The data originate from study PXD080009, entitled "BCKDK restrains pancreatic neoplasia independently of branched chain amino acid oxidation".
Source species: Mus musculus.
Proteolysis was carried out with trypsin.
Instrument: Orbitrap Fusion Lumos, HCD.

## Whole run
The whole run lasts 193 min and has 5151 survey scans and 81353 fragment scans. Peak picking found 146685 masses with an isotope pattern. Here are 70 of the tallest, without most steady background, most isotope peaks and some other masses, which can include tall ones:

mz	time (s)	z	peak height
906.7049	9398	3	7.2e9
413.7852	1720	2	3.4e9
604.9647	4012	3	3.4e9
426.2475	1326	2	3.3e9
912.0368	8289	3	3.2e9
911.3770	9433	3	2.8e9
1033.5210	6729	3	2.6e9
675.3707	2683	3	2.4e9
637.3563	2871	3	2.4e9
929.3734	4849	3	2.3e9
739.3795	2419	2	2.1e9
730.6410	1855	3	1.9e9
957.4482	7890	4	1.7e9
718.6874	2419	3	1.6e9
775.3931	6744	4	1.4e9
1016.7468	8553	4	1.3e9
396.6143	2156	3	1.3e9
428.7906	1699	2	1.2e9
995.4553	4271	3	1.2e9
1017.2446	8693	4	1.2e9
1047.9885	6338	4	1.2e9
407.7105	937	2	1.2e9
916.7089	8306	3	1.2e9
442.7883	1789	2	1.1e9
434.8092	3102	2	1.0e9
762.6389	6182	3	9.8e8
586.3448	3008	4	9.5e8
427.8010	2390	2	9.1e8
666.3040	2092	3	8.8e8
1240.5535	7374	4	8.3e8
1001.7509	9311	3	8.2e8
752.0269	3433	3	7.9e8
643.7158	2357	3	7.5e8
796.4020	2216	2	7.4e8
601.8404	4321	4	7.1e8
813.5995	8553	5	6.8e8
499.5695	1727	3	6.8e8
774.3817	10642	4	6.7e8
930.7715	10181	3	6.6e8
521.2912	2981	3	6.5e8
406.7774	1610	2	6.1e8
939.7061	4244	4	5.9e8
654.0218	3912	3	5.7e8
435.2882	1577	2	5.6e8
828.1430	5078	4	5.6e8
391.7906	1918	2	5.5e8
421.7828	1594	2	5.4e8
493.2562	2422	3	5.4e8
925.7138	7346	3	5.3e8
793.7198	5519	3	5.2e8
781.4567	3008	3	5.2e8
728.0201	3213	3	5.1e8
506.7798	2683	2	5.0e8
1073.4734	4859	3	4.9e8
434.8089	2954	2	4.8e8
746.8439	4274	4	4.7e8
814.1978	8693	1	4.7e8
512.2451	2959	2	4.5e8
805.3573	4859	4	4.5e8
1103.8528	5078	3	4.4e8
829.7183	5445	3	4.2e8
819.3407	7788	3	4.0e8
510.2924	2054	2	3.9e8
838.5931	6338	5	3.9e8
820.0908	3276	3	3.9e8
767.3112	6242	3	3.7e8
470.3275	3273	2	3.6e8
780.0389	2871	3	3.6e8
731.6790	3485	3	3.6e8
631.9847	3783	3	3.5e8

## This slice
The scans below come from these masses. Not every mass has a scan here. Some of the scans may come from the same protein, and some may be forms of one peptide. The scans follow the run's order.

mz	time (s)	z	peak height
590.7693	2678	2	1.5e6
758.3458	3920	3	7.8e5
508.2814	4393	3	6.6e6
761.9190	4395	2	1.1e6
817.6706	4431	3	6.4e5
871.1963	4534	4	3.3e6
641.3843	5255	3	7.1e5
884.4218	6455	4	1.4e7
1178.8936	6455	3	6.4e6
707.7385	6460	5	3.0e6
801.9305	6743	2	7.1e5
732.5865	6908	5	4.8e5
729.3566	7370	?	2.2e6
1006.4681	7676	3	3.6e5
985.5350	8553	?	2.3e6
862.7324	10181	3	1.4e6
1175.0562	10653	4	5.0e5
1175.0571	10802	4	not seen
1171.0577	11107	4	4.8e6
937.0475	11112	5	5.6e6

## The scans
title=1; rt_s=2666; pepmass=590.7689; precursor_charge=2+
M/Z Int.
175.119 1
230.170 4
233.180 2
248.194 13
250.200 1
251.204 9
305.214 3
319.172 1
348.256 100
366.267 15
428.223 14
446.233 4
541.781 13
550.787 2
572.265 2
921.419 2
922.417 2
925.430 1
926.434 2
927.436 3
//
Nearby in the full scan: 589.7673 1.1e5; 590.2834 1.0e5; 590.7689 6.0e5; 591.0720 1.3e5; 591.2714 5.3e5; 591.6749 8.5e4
Labelled peaks: 175.119 (y1 +R), 319.172 (y3 +GS), 541.781 (precursor-H3PO4²⁺), 305.214 (cleaved tag)
Best candidate: [TMTpro]-GFGS[Phospho]EGSR 0.85

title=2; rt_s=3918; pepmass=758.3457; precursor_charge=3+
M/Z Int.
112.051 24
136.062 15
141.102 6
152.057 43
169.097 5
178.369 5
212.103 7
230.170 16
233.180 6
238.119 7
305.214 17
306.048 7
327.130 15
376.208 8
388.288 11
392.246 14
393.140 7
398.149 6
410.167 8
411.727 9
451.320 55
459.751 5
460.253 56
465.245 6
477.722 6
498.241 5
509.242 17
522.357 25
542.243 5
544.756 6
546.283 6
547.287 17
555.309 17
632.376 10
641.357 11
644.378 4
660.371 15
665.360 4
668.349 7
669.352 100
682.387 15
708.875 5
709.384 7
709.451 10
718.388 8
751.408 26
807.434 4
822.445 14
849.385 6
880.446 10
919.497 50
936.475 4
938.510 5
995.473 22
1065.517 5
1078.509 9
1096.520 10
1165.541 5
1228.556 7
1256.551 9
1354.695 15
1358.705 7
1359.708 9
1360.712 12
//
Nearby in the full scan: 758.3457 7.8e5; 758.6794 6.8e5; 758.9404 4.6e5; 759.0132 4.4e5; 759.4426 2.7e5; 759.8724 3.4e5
Labelled peaks: 451.320 (y1 +K[TMTpro]), 522.357 (y2 +A), 682.387 (y3 +C[Carbamidomethyl]), 849.385 (y4 +S[Phospho]), 509.242 (y6²⁺ +PA), 392.246 (b1 +[TMTpro]-S), 555.309 (b2 +Y), 669.352 (b3 +N), 880.446 (b5 +PN), 995.473 (b6 +D), 1096.520 (b7 +T), 1256.551 (b8 +C[Carbamidomethyl]), 665.360 (y3-NH3), 751.408 (y4-H3PO4), 376.208 (y4-H3PO4²⁺), 822.445 (y5-H3PO4), 411.727 (y5-H3PO4²⁺), 919.497 (y6-H3PO4), 460.253 (y6-H3PO4²⁺), 1078.509 (b7-H2O), 641.357 (a3), 1228.556 (a8), 141.102 (int. PA-CO), 169.097 (int. PA), 212.103 (int. NP), 327.130 (int. PND), 305.214 (cleaved tag)
Best candidate: [TMTpro]-SYNPNDTC[Carbamidomethyl]PAS[Phospho]C[Carbamidomethyl]AK[TMTpro] 0.99

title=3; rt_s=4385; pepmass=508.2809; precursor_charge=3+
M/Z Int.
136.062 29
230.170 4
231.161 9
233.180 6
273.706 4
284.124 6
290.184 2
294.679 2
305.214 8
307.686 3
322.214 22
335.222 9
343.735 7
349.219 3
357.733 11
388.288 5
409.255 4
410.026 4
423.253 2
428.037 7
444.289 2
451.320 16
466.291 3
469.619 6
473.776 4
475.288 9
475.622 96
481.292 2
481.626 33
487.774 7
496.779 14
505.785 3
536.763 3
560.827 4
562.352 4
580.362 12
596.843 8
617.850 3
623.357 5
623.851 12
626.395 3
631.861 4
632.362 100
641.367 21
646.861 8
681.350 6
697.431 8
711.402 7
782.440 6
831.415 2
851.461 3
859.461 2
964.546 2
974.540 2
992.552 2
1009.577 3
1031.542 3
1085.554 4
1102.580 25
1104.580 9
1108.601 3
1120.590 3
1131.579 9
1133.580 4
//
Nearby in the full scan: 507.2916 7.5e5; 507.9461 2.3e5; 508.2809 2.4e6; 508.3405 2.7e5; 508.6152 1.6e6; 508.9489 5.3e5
Labelled peaks: 451.320 (y1 +K[TMTpro]), 580.362 (y2 +E), 711.402 (y3 +M), 782.440 (y4 +A), 231.161 (b1²⁺ +[TMTpro]-R), 536.763 (b6²⁺), 562.352 (y2-H2O), 851.461 (y5-H3PO4), 964.546 (y6-H3PO4), 322.214 (b3-H3PO4²⁺), 357.733 (b4-H3PO4²⁺), 423.253 (b5-H3PO4²⁺), 974.540 (b6-H3PO4), 487.774 (b6-H3PO4²⁺), 475.622 (precursor-H3PO4³⁺), 305.214 (cleaved tag)
Best candidate: [TMTpro]-RLS[Phospho]AMEK[TMTpro] 0.99

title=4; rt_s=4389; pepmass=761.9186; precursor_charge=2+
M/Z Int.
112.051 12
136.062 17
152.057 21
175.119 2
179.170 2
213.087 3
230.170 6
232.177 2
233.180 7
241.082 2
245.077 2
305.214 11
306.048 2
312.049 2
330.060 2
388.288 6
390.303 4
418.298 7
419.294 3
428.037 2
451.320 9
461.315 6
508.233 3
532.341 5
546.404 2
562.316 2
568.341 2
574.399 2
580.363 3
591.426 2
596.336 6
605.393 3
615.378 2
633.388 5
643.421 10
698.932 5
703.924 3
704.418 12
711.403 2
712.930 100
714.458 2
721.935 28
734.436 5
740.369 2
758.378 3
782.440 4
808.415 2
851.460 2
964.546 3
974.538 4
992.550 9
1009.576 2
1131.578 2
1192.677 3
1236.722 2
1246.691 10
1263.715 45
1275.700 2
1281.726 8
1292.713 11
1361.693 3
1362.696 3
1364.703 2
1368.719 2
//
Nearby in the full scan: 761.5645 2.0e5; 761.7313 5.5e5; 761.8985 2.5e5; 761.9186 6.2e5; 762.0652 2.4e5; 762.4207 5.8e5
Same neutral mass as scan 3, at another charge and at about the same time. Shared peaks include that scan's y1, y2, y3 and y4.
Labelled peaks: 451.320 (y1 +K[TMTpro]), 580.363 (y2 +E), 711.403 (y3 +M), 782.440 (y4 +A), 461.315 (b1 +[TMTpro]-R), 574.399 (b2 +L), 851.460 (y5-H3PO4), 964.546 (y6-H3PO4), 643.421 (b3-H3PO4), 714.458 (b4-H3PO4), 974.538 (b6-H3PO4), 546.404 (a2), 712.930 (precursor-H3PO4²⁺), 305.214 (cleaved tag)
Best candidate: [TMTpro]-RLS[Phospho]AMEK[TMTpro] 0.99

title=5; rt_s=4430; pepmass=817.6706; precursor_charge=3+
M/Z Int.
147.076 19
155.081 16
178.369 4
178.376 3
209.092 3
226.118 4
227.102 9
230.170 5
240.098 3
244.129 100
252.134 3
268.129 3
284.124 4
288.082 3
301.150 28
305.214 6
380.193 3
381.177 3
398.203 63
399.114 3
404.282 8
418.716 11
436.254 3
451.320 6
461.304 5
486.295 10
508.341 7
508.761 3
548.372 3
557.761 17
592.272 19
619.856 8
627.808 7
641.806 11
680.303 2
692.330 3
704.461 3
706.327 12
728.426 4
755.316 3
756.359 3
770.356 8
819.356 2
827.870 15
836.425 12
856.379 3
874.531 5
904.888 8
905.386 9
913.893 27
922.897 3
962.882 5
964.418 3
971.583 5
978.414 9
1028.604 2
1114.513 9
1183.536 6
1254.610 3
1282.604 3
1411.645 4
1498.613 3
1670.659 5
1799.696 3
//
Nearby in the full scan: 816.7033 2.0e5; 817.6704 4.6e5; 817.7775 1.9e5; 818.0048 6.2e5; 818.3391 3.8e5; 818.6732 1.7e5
Labelled peaks: 147.076 (y1 +Q), 244.129 (y2 +P), 301.150 (y3 +G), 398.203 (y4 +P), 436.254 (b1 +[TMTpro]-M), 836.425 (b4 +RED), 418.716 (b4²⁺), 1114.513 (b6 +YD), 557.761 (b6²⁺), 755.316 (b9²⁺ +S[Phospho]VE), 962.882 (b13²⁺), 226.118 (y2-H2O), 227.102 (y2-NH3), 284.124 (y3-NH3), 380.193 (y4-H2O), 381.177 (y4-NH3), 1183.536 (b7-H3PO4), 592.272 (b7-H3PO4²⁺), 1282.604 (b8-H3PO4), 641.806 (b8-H3PO4²⁺), 1411.645 (b9-H3PO4), 706.327 (b9-H3PO4²⁺), 770.356 (b10-H3PO4²⁺), 827.870 (b11-H3PO4²⁺), 856.379 (b12-H3PO4²⁺), 913.893 (b13-H3PO4²⁺), 978.414 (b14-H3PO4²⁺), 155.081 (int. PG), 252.134 (int. PGP), 288.082 (int. DGD), 305.214 (cleaved tag)
Best candidate: [TMTpro]-MREDYDS[Phospho]VEQDGDEPGPQ 0.99

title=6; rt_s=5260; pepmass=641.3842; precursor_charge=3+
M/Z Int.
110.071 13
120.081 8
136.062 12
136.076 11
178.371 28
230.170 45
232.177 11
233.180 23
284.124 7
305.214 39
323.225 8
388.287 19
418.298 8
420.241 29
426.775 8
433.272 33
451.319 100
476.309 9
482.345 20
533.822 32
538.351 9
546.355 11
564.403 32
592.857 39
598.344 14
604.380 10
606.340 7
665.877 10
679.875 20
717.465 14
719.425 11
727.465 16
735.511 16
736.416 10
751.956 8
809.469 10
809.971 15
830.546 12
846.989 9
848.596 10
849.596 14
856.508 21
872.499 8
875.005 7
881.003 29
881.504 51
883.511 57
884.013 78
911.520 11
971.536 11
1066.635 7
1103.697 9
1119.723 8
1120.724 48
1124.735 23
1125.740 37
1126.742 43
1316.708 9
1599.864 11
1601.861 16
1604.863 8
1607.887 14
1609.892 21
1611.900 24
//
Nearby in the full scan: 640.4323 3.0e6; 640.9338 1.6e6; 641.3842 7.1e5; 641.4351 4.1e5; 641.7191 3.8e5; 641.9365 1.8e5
Labelled peaks: 451.319 (y1 +K[TMTpro]), 564.403 (y2 +I), 727.465 (y3 +Y), 856.508 (y4 +E), 971.536 (y5 +D), 751.956 (y7²⁺ +K[TMTpro]V), 420.241 (b1 +[TMTpro]-D), 426.775 (b2²⁺ +K[TMTpro]), 476.309 (b3²⁺ +V), 1066.635 (b4 +D), 533.822 (b4²⁺), 598.344 (b5²⁺ +E), 679.875 (b6²⁺ +Y), 736.416 (b7²⁺ +I), 136.076 (Y immonium), 305.214 (cleaved tag)
Best candidate: [TMTpro]-DK[TMTpro]VDEYIK[TMTpro] 0.99

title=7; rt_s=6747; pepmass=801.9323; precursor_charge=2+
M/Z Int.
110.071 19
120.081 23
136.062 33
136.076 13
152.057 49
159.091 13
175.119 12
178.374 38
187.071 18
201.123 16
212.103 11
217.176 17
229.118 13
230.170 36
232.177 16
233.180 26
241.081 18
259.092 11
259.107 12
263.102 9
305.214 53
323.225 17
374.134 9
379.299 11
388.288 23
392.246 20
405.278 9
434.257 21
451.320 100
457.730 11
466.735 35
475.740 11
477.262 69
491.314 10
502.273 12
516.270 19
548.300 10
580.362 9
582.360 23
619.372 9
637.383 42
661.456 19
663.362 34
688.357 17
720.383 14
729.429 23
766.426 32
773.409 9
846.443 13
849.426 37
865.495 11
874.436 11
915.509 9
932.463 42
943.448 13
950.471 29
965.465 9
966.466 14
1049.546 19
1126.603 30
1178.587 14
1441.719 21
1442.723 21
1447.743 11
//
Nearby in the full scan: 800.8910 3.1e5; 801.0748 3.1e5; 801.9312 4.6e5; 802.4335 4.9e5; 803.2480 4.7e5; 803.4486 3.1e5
Labelled peaks: 451.320 (y1 +K[TMTpro]), 582.360 (y2 +M), 729.429 (y3 +F), 915.509 (y4 +W), 1126.603 (y6 +PN), 477.262 (b2 +[TMTpro]-GD), 688.357 (b4 +PN), 874.436 (b5 +W), 846.443 (a5), 120.081 (F immonium), 159.091 (W immonium), 305.214 (cleaved tag)
Best candidate: [TMTpro]-GDPNWFMK[TMTpro] 0.99

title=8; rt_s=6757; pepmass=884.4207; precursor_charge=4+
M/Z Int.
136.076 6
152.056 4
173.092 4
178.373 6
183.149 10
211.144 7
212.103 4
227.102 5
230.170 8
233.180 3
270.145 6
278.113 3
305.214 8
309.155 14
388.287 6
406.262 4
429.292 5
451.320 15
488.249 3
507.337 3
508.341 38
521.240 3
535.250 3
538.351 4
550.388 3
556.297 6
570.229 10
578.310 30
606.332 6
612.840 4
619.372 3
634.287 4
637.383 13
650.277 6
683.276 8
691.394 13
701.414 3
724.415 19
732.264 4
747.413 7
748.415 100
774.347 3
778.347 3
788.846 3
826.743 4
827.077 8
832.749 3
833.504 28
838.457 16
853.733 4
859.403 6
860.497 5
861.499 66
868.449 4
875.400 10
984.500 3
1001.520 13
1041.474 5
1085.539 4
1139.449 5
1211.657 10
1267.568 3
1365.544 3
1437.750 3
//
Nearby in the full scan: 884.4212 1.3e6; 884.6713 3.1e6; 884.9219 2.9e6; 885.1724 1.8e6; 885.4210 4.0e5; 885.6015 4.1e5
Labelled peaks: 451.320 (y1 +K[TMTpro]), 508.341 (y2 +G), 637.383 (y3 +E), 724.415 (y4 +S), 838.457 (y5 +N), 1001.520 (y6 +Y), 1211.657 (y8 +PI), 606.332 (y8²⁺), 1437.750 (y10 +PE), 406.262 (b1 +[TMTpro]-T), 578.310 (b3 +GD), 691.394 (b4 +L), 748.415 (b5 +G), 861.499 (b6 +I), 1267.568 (b20²⁺), 619.372 (y3-H2O), 984.500 (y6-NH3), 868.449 (b14-H3PO4²⁺), 833.504 (a6), 183.149 (int. IP-CO), 211.144 (int. IP), 212.103 (int. PN), 227.102 (int. PE), 278.113 (int. YN), 309.155 (int. PPN), 488.249 (int. PIYN), 535.250 (int. PPNPE), 650.277 (int. PPNPED), 136.076 (Y immonium), 305.214 (cleaved tag)
Best candidate: [TMTpro]-TGDLGIPPNPEDRS[Phospho]PS[Phospho]PEPIYNSEGK[TMTpro] 0.99

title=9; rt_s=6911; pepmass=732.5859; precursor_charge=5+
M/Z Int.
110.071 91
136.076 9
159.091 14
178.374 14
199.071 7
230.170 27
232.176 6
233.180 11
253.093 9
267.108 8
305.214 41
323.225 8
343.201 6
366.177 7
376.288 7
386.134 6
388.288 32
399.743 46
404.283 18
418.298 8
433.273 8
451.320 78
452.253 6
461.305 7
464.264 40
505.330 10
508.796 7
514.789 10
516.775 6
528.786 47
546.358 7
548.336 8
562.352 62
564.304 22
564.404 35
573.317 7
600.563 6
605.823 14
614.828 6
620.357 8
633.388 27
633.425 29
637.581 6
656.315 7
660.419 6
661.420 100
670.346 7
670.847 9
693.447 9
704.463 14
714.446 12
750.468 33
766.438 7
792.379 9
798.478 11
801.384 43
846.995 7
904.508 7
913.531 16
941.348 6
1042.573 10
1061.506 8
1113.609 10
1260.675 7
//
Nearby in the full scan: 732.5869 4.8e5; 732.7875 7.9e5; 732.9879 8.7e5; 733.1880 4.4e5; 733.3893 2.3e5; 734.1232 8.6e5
Labelled peaks: 451.320 (y1 +K[TMTpro]), 564.404 (y2 +I), 693.447 (y3 +E), 750.468 (y4 +G), 913.531 (y5 +Y), 1042.573 (y6 +E), 1113.609 (y7 +A), 1260.675 (y8 +F), 846.995 (y9²⁺ +K[TMTpro]), 904.508 (y10²⁺ +D), 404.283 (b1 +[TMTpro]-V), 505.330 (b2 +T), 562.352 (b3 +G), 661.420 (b4 +V), 798.478 (b5 +H), 399.743 (b5²⁺), 464.264 (b6²⁺ +E), 528.786 (b7²⁺ +E), 564.304 (b8²⁺ +A), 614.828 (b9²⁺ +T), 801.384 (b12²⁺ +EED), 656.315 (b15³⁺ +IHD), 605.823 (b9-H2O²⁺), 670.346 (b10-H2O²⁺), 792.379 (b12-H2O²⁺), 376.288 (a1), 633.425 (a4), 253.093 (int. HD), 267.108 (int. HE), 366.177 (int. VHE), 548.336 (int. DK[TMTpro]), 766.438 (int. DK[TMTpro]FA), 110.071 (H immonium), 136.076 (Y immonium), 305.214 (cleaved tag), 670.847 (b10-H2O²⁺ isotope)
Best candidate: [TMTpro]-VTGVHEEATEEDIHDK[TMTpro]FAEYGEIK[TMTpro] 0.99

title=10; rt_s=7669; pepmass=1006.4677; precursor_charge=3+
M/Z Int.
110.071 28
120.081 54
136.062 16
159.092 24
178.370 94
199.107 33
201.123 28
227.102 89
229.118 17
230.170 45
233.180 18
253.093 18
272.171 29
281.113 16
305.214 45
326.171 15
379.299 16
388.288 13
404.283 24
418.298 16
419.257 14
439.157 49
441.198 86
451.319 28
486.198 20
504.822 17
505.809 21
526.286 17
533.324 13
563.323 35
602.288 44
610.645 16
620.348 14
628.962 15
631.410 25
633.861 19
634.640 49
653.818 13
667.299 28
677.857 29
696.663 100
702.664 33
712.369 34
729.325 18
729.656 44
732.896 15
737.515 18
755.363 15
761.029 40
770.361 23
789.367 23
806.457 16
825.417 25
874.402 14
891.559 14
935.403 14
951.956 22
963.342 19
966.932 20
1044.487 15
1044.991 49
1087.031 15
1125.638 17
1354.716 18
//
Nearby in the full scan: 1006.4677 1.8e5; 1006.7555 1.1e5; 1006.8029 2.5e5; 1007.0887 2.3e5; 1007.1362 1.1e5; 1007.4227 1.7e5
Labelled peaks: 737.515 (b1 +[TMTpro]-K[TMTpro]), 505.809 (b4²⁺ +ASD), 1125.638 (b5 +D), 563.323 (b5²⁺), 620.348 (b7²⁺ +GG), 1354.716 (b8 +D), 677.857 (b8²⁺), 874.402 (b11²⁺ +S[Phospho]PE), 712.369 (b9-H3PO4²⁺), 825.417 (b11-H3PO4²⁺), 1044.487 (b15-H3PO4²⁺), 110.071 (H immonium), 120.081 (F immonium), 305.214 (cleaved tag)
Best candidate: [TMTpro]-K[TMTpro]ASDDGGDS[Phospho]PEHDADIPEVDLF 0.85

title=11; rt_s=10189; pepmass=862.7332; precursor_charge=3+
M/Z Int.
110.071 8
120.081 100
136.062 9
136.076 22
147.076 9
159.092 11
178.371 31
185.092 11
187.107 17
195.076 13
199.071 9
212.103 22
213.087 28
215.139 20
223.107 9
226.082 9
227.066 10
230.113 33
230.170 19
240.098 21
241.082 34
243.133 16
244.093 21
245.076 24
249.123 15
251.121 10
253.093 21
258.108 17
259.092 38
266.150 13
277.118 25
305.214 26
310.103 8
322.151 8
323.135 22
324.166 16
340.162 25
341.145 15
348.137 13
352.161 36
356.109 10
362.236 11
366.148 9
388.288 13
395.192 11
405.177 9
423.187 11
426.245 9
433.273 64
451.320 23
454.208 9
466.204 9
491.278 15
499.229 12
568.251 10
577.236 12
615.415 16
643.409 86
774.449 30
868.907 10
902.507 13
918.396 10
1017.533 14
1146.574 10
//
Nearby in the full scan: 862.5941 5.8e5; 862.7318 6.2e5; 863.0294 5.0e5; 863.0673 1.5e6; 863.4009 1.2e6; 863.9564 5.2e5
Labelled peaks: 362.236 (b1 +[TMTpro]-G), 433.273 (b2 +A), 643.409 (b4 +PL), 774.449 (b5 +M), 902.507 (b6 +Q), 1017.533 (b7 +D), 1146.574 (b8 +E), 615.415 (a4), 305.214 (cleaved tag)
Best candidate: [TMTpro]-GAPLMQDEGQES[Phospho]LEEELDVL 0.85

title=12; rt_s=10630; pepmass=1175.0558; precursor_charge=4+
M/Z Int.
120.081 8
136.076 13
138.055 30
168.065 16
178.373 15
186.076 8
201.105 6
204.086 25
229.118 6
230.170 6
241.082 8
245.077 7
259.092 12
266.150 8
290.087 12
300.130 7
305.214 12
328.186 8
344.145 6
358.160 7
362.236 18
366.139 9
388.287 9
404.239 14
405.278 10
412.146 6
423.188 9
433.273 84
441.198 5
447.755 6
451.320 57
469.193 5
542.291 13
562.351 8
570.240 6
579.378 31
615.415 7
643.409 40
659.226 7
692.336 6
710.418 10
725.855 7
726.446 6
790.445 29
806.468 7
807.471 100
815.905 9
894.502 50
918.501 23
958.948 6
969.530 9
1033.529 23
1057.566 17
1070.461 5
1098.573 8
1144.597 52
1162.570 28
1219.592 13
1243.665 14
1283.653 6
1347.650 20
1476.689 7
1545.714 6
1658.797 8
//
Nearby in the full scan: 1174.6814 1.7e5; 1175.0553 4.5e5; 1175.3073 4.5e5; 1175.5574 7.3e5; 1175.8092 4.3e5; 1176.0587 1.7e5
Relative to scan 11, the neutral mass is about 2111.02 Da heavier. Shared peaks include scan 11's b1, b2 and b4.
Labelled peaks: 451.320 (y1 +K[TMTpro]), 579.378 (y2 +Q), 710.418 (y3 +M), 807.471 (y4 +P), 404.239 (y4²⁺), 894.502 (y5 +S), 447.755 (y5²⁺), 1057.566 (y6 +Y), 1144.597 (y7 +S), 1243.665 (y8 +V), 362.236 (b1 +[TMTpro]-G), 433.273 (b2 +A), 643.409 (b4 +PL), 790.445 (b5 +M[Oxidation]), 918.501 (b6 +Q), 1033.529 (b7 +D), 1162.570 (b8 +E), 1219.592 (b9 +G), 1347.650 (b10 +Q), 1476.689 (b11 +E), 562.351 (y2-NH3), 726.446 (b5-CH4SO), 969.530 (b7-CH4SO), 1098.573 (b8-CH4SO), 1283.653 (b10-CH4SO), 1545.714 (b12-H3PO4), 1658.797 (b13-H3PO4), 405.278 (a2), 615.415 (a4), 229.118 (int. LD), 241.082 (int. EE-H2O), 245.077 (int. DE), 259.092 (int. EE), 300.130 (int. GNQ), 328.186 (int. LDV), 344.145 (int. LDD), 358.160 (int. ELD), 136.076 (Y immonium), 305.214 (cleaved tag)
Best candidate: [TMTpro]-GAPLM[Oxidation]QDEGQES[Phospho]LEEELDVLVLDDEGNQVSYSPMQK[TMTpro] 0.99

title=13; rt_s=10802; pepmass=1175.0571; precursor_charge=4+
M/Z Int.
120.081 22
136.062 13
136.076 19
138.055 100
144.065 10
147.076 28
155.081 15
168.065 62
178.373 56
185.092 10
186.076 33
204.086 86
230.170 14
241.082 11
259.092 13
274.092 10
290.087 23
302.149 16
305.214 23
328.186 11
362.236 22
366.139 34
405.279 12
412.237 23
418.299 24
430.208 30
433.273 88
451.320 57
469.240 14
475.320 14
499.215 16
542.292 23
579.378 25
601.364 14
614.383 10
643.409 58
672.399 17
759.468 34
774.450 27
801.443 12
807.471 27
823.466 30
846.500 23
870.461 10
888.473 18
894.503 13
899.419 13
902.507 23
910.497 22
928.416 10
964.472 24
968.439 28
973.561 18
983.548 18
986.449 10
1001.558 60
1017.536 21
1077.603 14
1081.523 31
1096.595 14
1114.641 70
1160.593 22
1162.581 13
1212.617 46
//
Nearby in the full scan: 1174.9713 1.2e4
Same precursor as scan 12, but 3 min later. A modification may sit on another residue here, which would move the fragments between the two sites. The peaks in common include scan 12's b1, b2, b4, y1 and y2.
Labelled peaks: 451.320 (y1 +K[TMTpro]), 579.378 (y2 +Q), 823.466 (y4 +PM[Oxidation]), 412.237 (y4²⁺), 910.497 (y5 +S), 1160.593 (y7 +SY), 362.236 (b1 +[TMTpro]-G), 433.273 (b2 +A), 643.409 (b4 +PL), 774.450 (b5 +M), 902.507 (b6 +Q), 1017.536 (b7 +D), 759.468 (y4-CH4SO), 846.500 (y5-CH4SO), 1096.595 (y7-CH4SO), 1162.581 (y18-H2O²⁺), 405.279 (a2), 328.186 (int. LDV), 136.076 (Y immonium), 305.214 (cleaved tag)
Best candidate: [TMTpro]-GAPLMQDEGQES[Phospho]LEEELDVLVLDDEGNQVSYSPM[Oxidation]QK[TMTpro] 0.85

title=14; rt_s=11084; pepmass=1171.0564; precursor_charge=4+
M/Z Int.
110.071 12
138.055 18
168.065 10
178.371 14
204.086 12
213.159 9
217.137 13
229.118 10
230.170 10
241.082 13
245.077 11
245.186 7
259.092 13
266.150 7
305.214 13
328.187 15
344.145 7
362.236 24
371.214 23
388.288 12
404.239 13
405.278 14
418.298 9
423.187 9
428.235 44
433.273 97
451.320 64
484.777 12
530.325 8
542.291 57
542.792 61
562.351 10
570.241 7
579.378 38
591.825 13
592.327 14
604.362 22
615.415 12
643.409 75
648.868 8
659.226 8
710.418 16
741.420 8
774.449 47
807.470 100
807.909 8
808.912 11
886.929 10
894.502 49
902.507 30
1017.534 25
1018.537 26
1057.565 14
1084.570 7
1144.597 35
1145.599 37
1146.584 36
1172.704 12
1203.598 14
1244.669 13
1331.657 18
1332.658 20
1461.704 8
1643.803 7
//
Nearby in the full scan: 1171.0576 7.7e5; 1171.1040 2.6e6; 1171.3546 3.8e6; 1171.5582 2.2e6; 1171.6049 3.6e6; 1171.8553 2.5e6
Relative to scan 12, this peptide measures about 16.00 Da lighter. Shared peaks include scan 12's y1, y2, y3, y4, y4²⁺, y5, y6 and y7. Moved by the same mass: scan 12's b5 to 774.449, b6 to 902.507, b7 to 1017.534, b8 to 1146.584, b9 to 1203.598.
Labelled peaks: 451.320 (y1 +K[TMTpro]), 579.378 (y2 +Q), 710.418 (y3 +M), 807.470 (y4 +P), 404.239 (y4²⁺), 894.502 (y5 +S), 1057.565 (y6 +Y), 1144.597 (y7 +S), 362.236 (b1 +[TMTpro]-G), 433.273 (b2 +A), 530.325 (b3 +P), 643.409 (b4 +L), 774.449 (b5 +M), 902.507 (b6 +Q), 1017.534 (b7 +D), 1146.584 (b8 +E), 1203.598 (b9 +G), 1331.657 (b10 +Q), 562.351 (y2-NH3), 405.278 (a2), 615.415 (a4), 213.159 (int. VL), 229.118 (int. LD), 241.082 (int. EE-H2O), 245.077 (int. DE), 259.092 (int. EE), 328.187 (int. LDV), 344.145 (int. LDD), 305.214 (cleaved tag), 1018.537 (b7 isotope), 1145.599 (y7 isotope), 1332.658 (b10 isotope)
Best candidate: [TMTpro]-GAPLMQDEGQES[Phospho]LEEELDVLVLDDEGNQVSYSPMQK[TMTpro] 0.90

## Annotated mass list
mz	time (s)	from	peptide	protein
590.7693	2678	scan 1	[TMTpro]-GFGS[Phospho]EGSR	a variant or close relative of Rbm8a
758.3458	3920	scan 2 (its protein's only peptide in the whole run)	[TMTpro]-SYNPNDTC[Carbamidomethyl]PAS[Phospho]C[Carbamidomethyl]AK[TMTpro]	Tspan13 (rests on one peptide)
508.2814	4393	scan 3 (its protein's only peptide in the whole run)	[TMTpro]-RLS[Phospho]AMEK[TMTpro]	Mpz (rests on one peptide)
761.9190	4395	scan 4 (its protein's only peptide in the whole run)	[TMTpro]-RLS[Phospho]AMEK[TMTpro]	Mpz (rests on one peptide)
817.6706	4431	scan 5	[TMTpro]-MREDYDS[Phospho]VEQDGDEPGPQ	Rbm8a
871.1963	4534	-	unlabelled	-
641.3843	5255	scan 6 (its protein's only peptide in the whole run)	[TMTpro]-DK[TMTpro]VDEYIK[TMTpro]	Ube2f (rests on one peptide)
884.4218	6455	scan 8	[TMTpro]-TGDLGIPPNPEDRS[Phospho]PS[Phospho]PEPIYNSEGK[TMTpro]	Sf1
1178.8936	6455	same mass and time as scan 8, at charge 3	[TMTpro]-TGDLGIPPNPEDRS[Phospho]PS[Phospho]PEPIYNSEGK[TMTpro]	Sf1
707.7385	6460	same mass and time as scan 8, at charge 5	[TMTpro]-TGDLGIPPNPEDRS[Phospho]PS[Phospho]PEPIYNSEGK[TMTpro]	Sf1
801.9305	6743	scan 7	[TMTpro]-GDPNWFMK[TMTpro]	Tagln
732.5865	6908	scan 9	[TMTpro]-VTGVHEEATEEDIHDK[TMTpro]FAEYGEIK[TMTpro]	Rbm8a
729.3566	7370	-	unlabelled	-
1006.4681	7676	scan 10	[TMTpro]-K[TMTpro]ASDDGGDS[Phospho]PEHDADIPEVDLF	Sap30l
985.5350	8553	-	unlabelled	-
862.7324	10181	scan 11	[TMTpro]-GAPLMQDEGQES[Phospho]LEEELDVL	Ctnnd1
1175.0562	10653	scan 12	[TMTpro]-GAPLM[Oxidation]QDEGQES[Phospho]LEEELDVLVLDDEGNQVSYSPMQK[TMTpro]	Ctnnd1
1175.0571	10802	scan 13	[TMTpro]-GAPLMQDEGQES[Phospho]LEEELDVLVLDDEGNQVSYSPM[Oxidation]QK[TMTpro]	Ctnnd1
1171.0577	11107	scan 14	[TMTpro]-GAPLMQDEGQES[Phospho]LEEELDVLVLDDEGNQVSYSPMQK[TMTpro]	Ctnnd1
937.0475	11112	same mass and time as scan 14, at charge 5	[TMTpro]-GAPLMQDEGQES[Phospho]LEEELDVLVLDDEGNQVSYSPMQK[TMTpro]	Ctnnd1

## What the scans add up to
- Scans 1, 5 and 9: 3 peptides of RNA-binding protein 8A (Rbm8a, Q9CWZ3) or of its close relatives.
- Scans 11, 12, 13 and 14: 2 peptides of Catenin delta 1 (Ctnnd1, E9Q8Z8). These scans cover residues 931-966 of its 967 residues.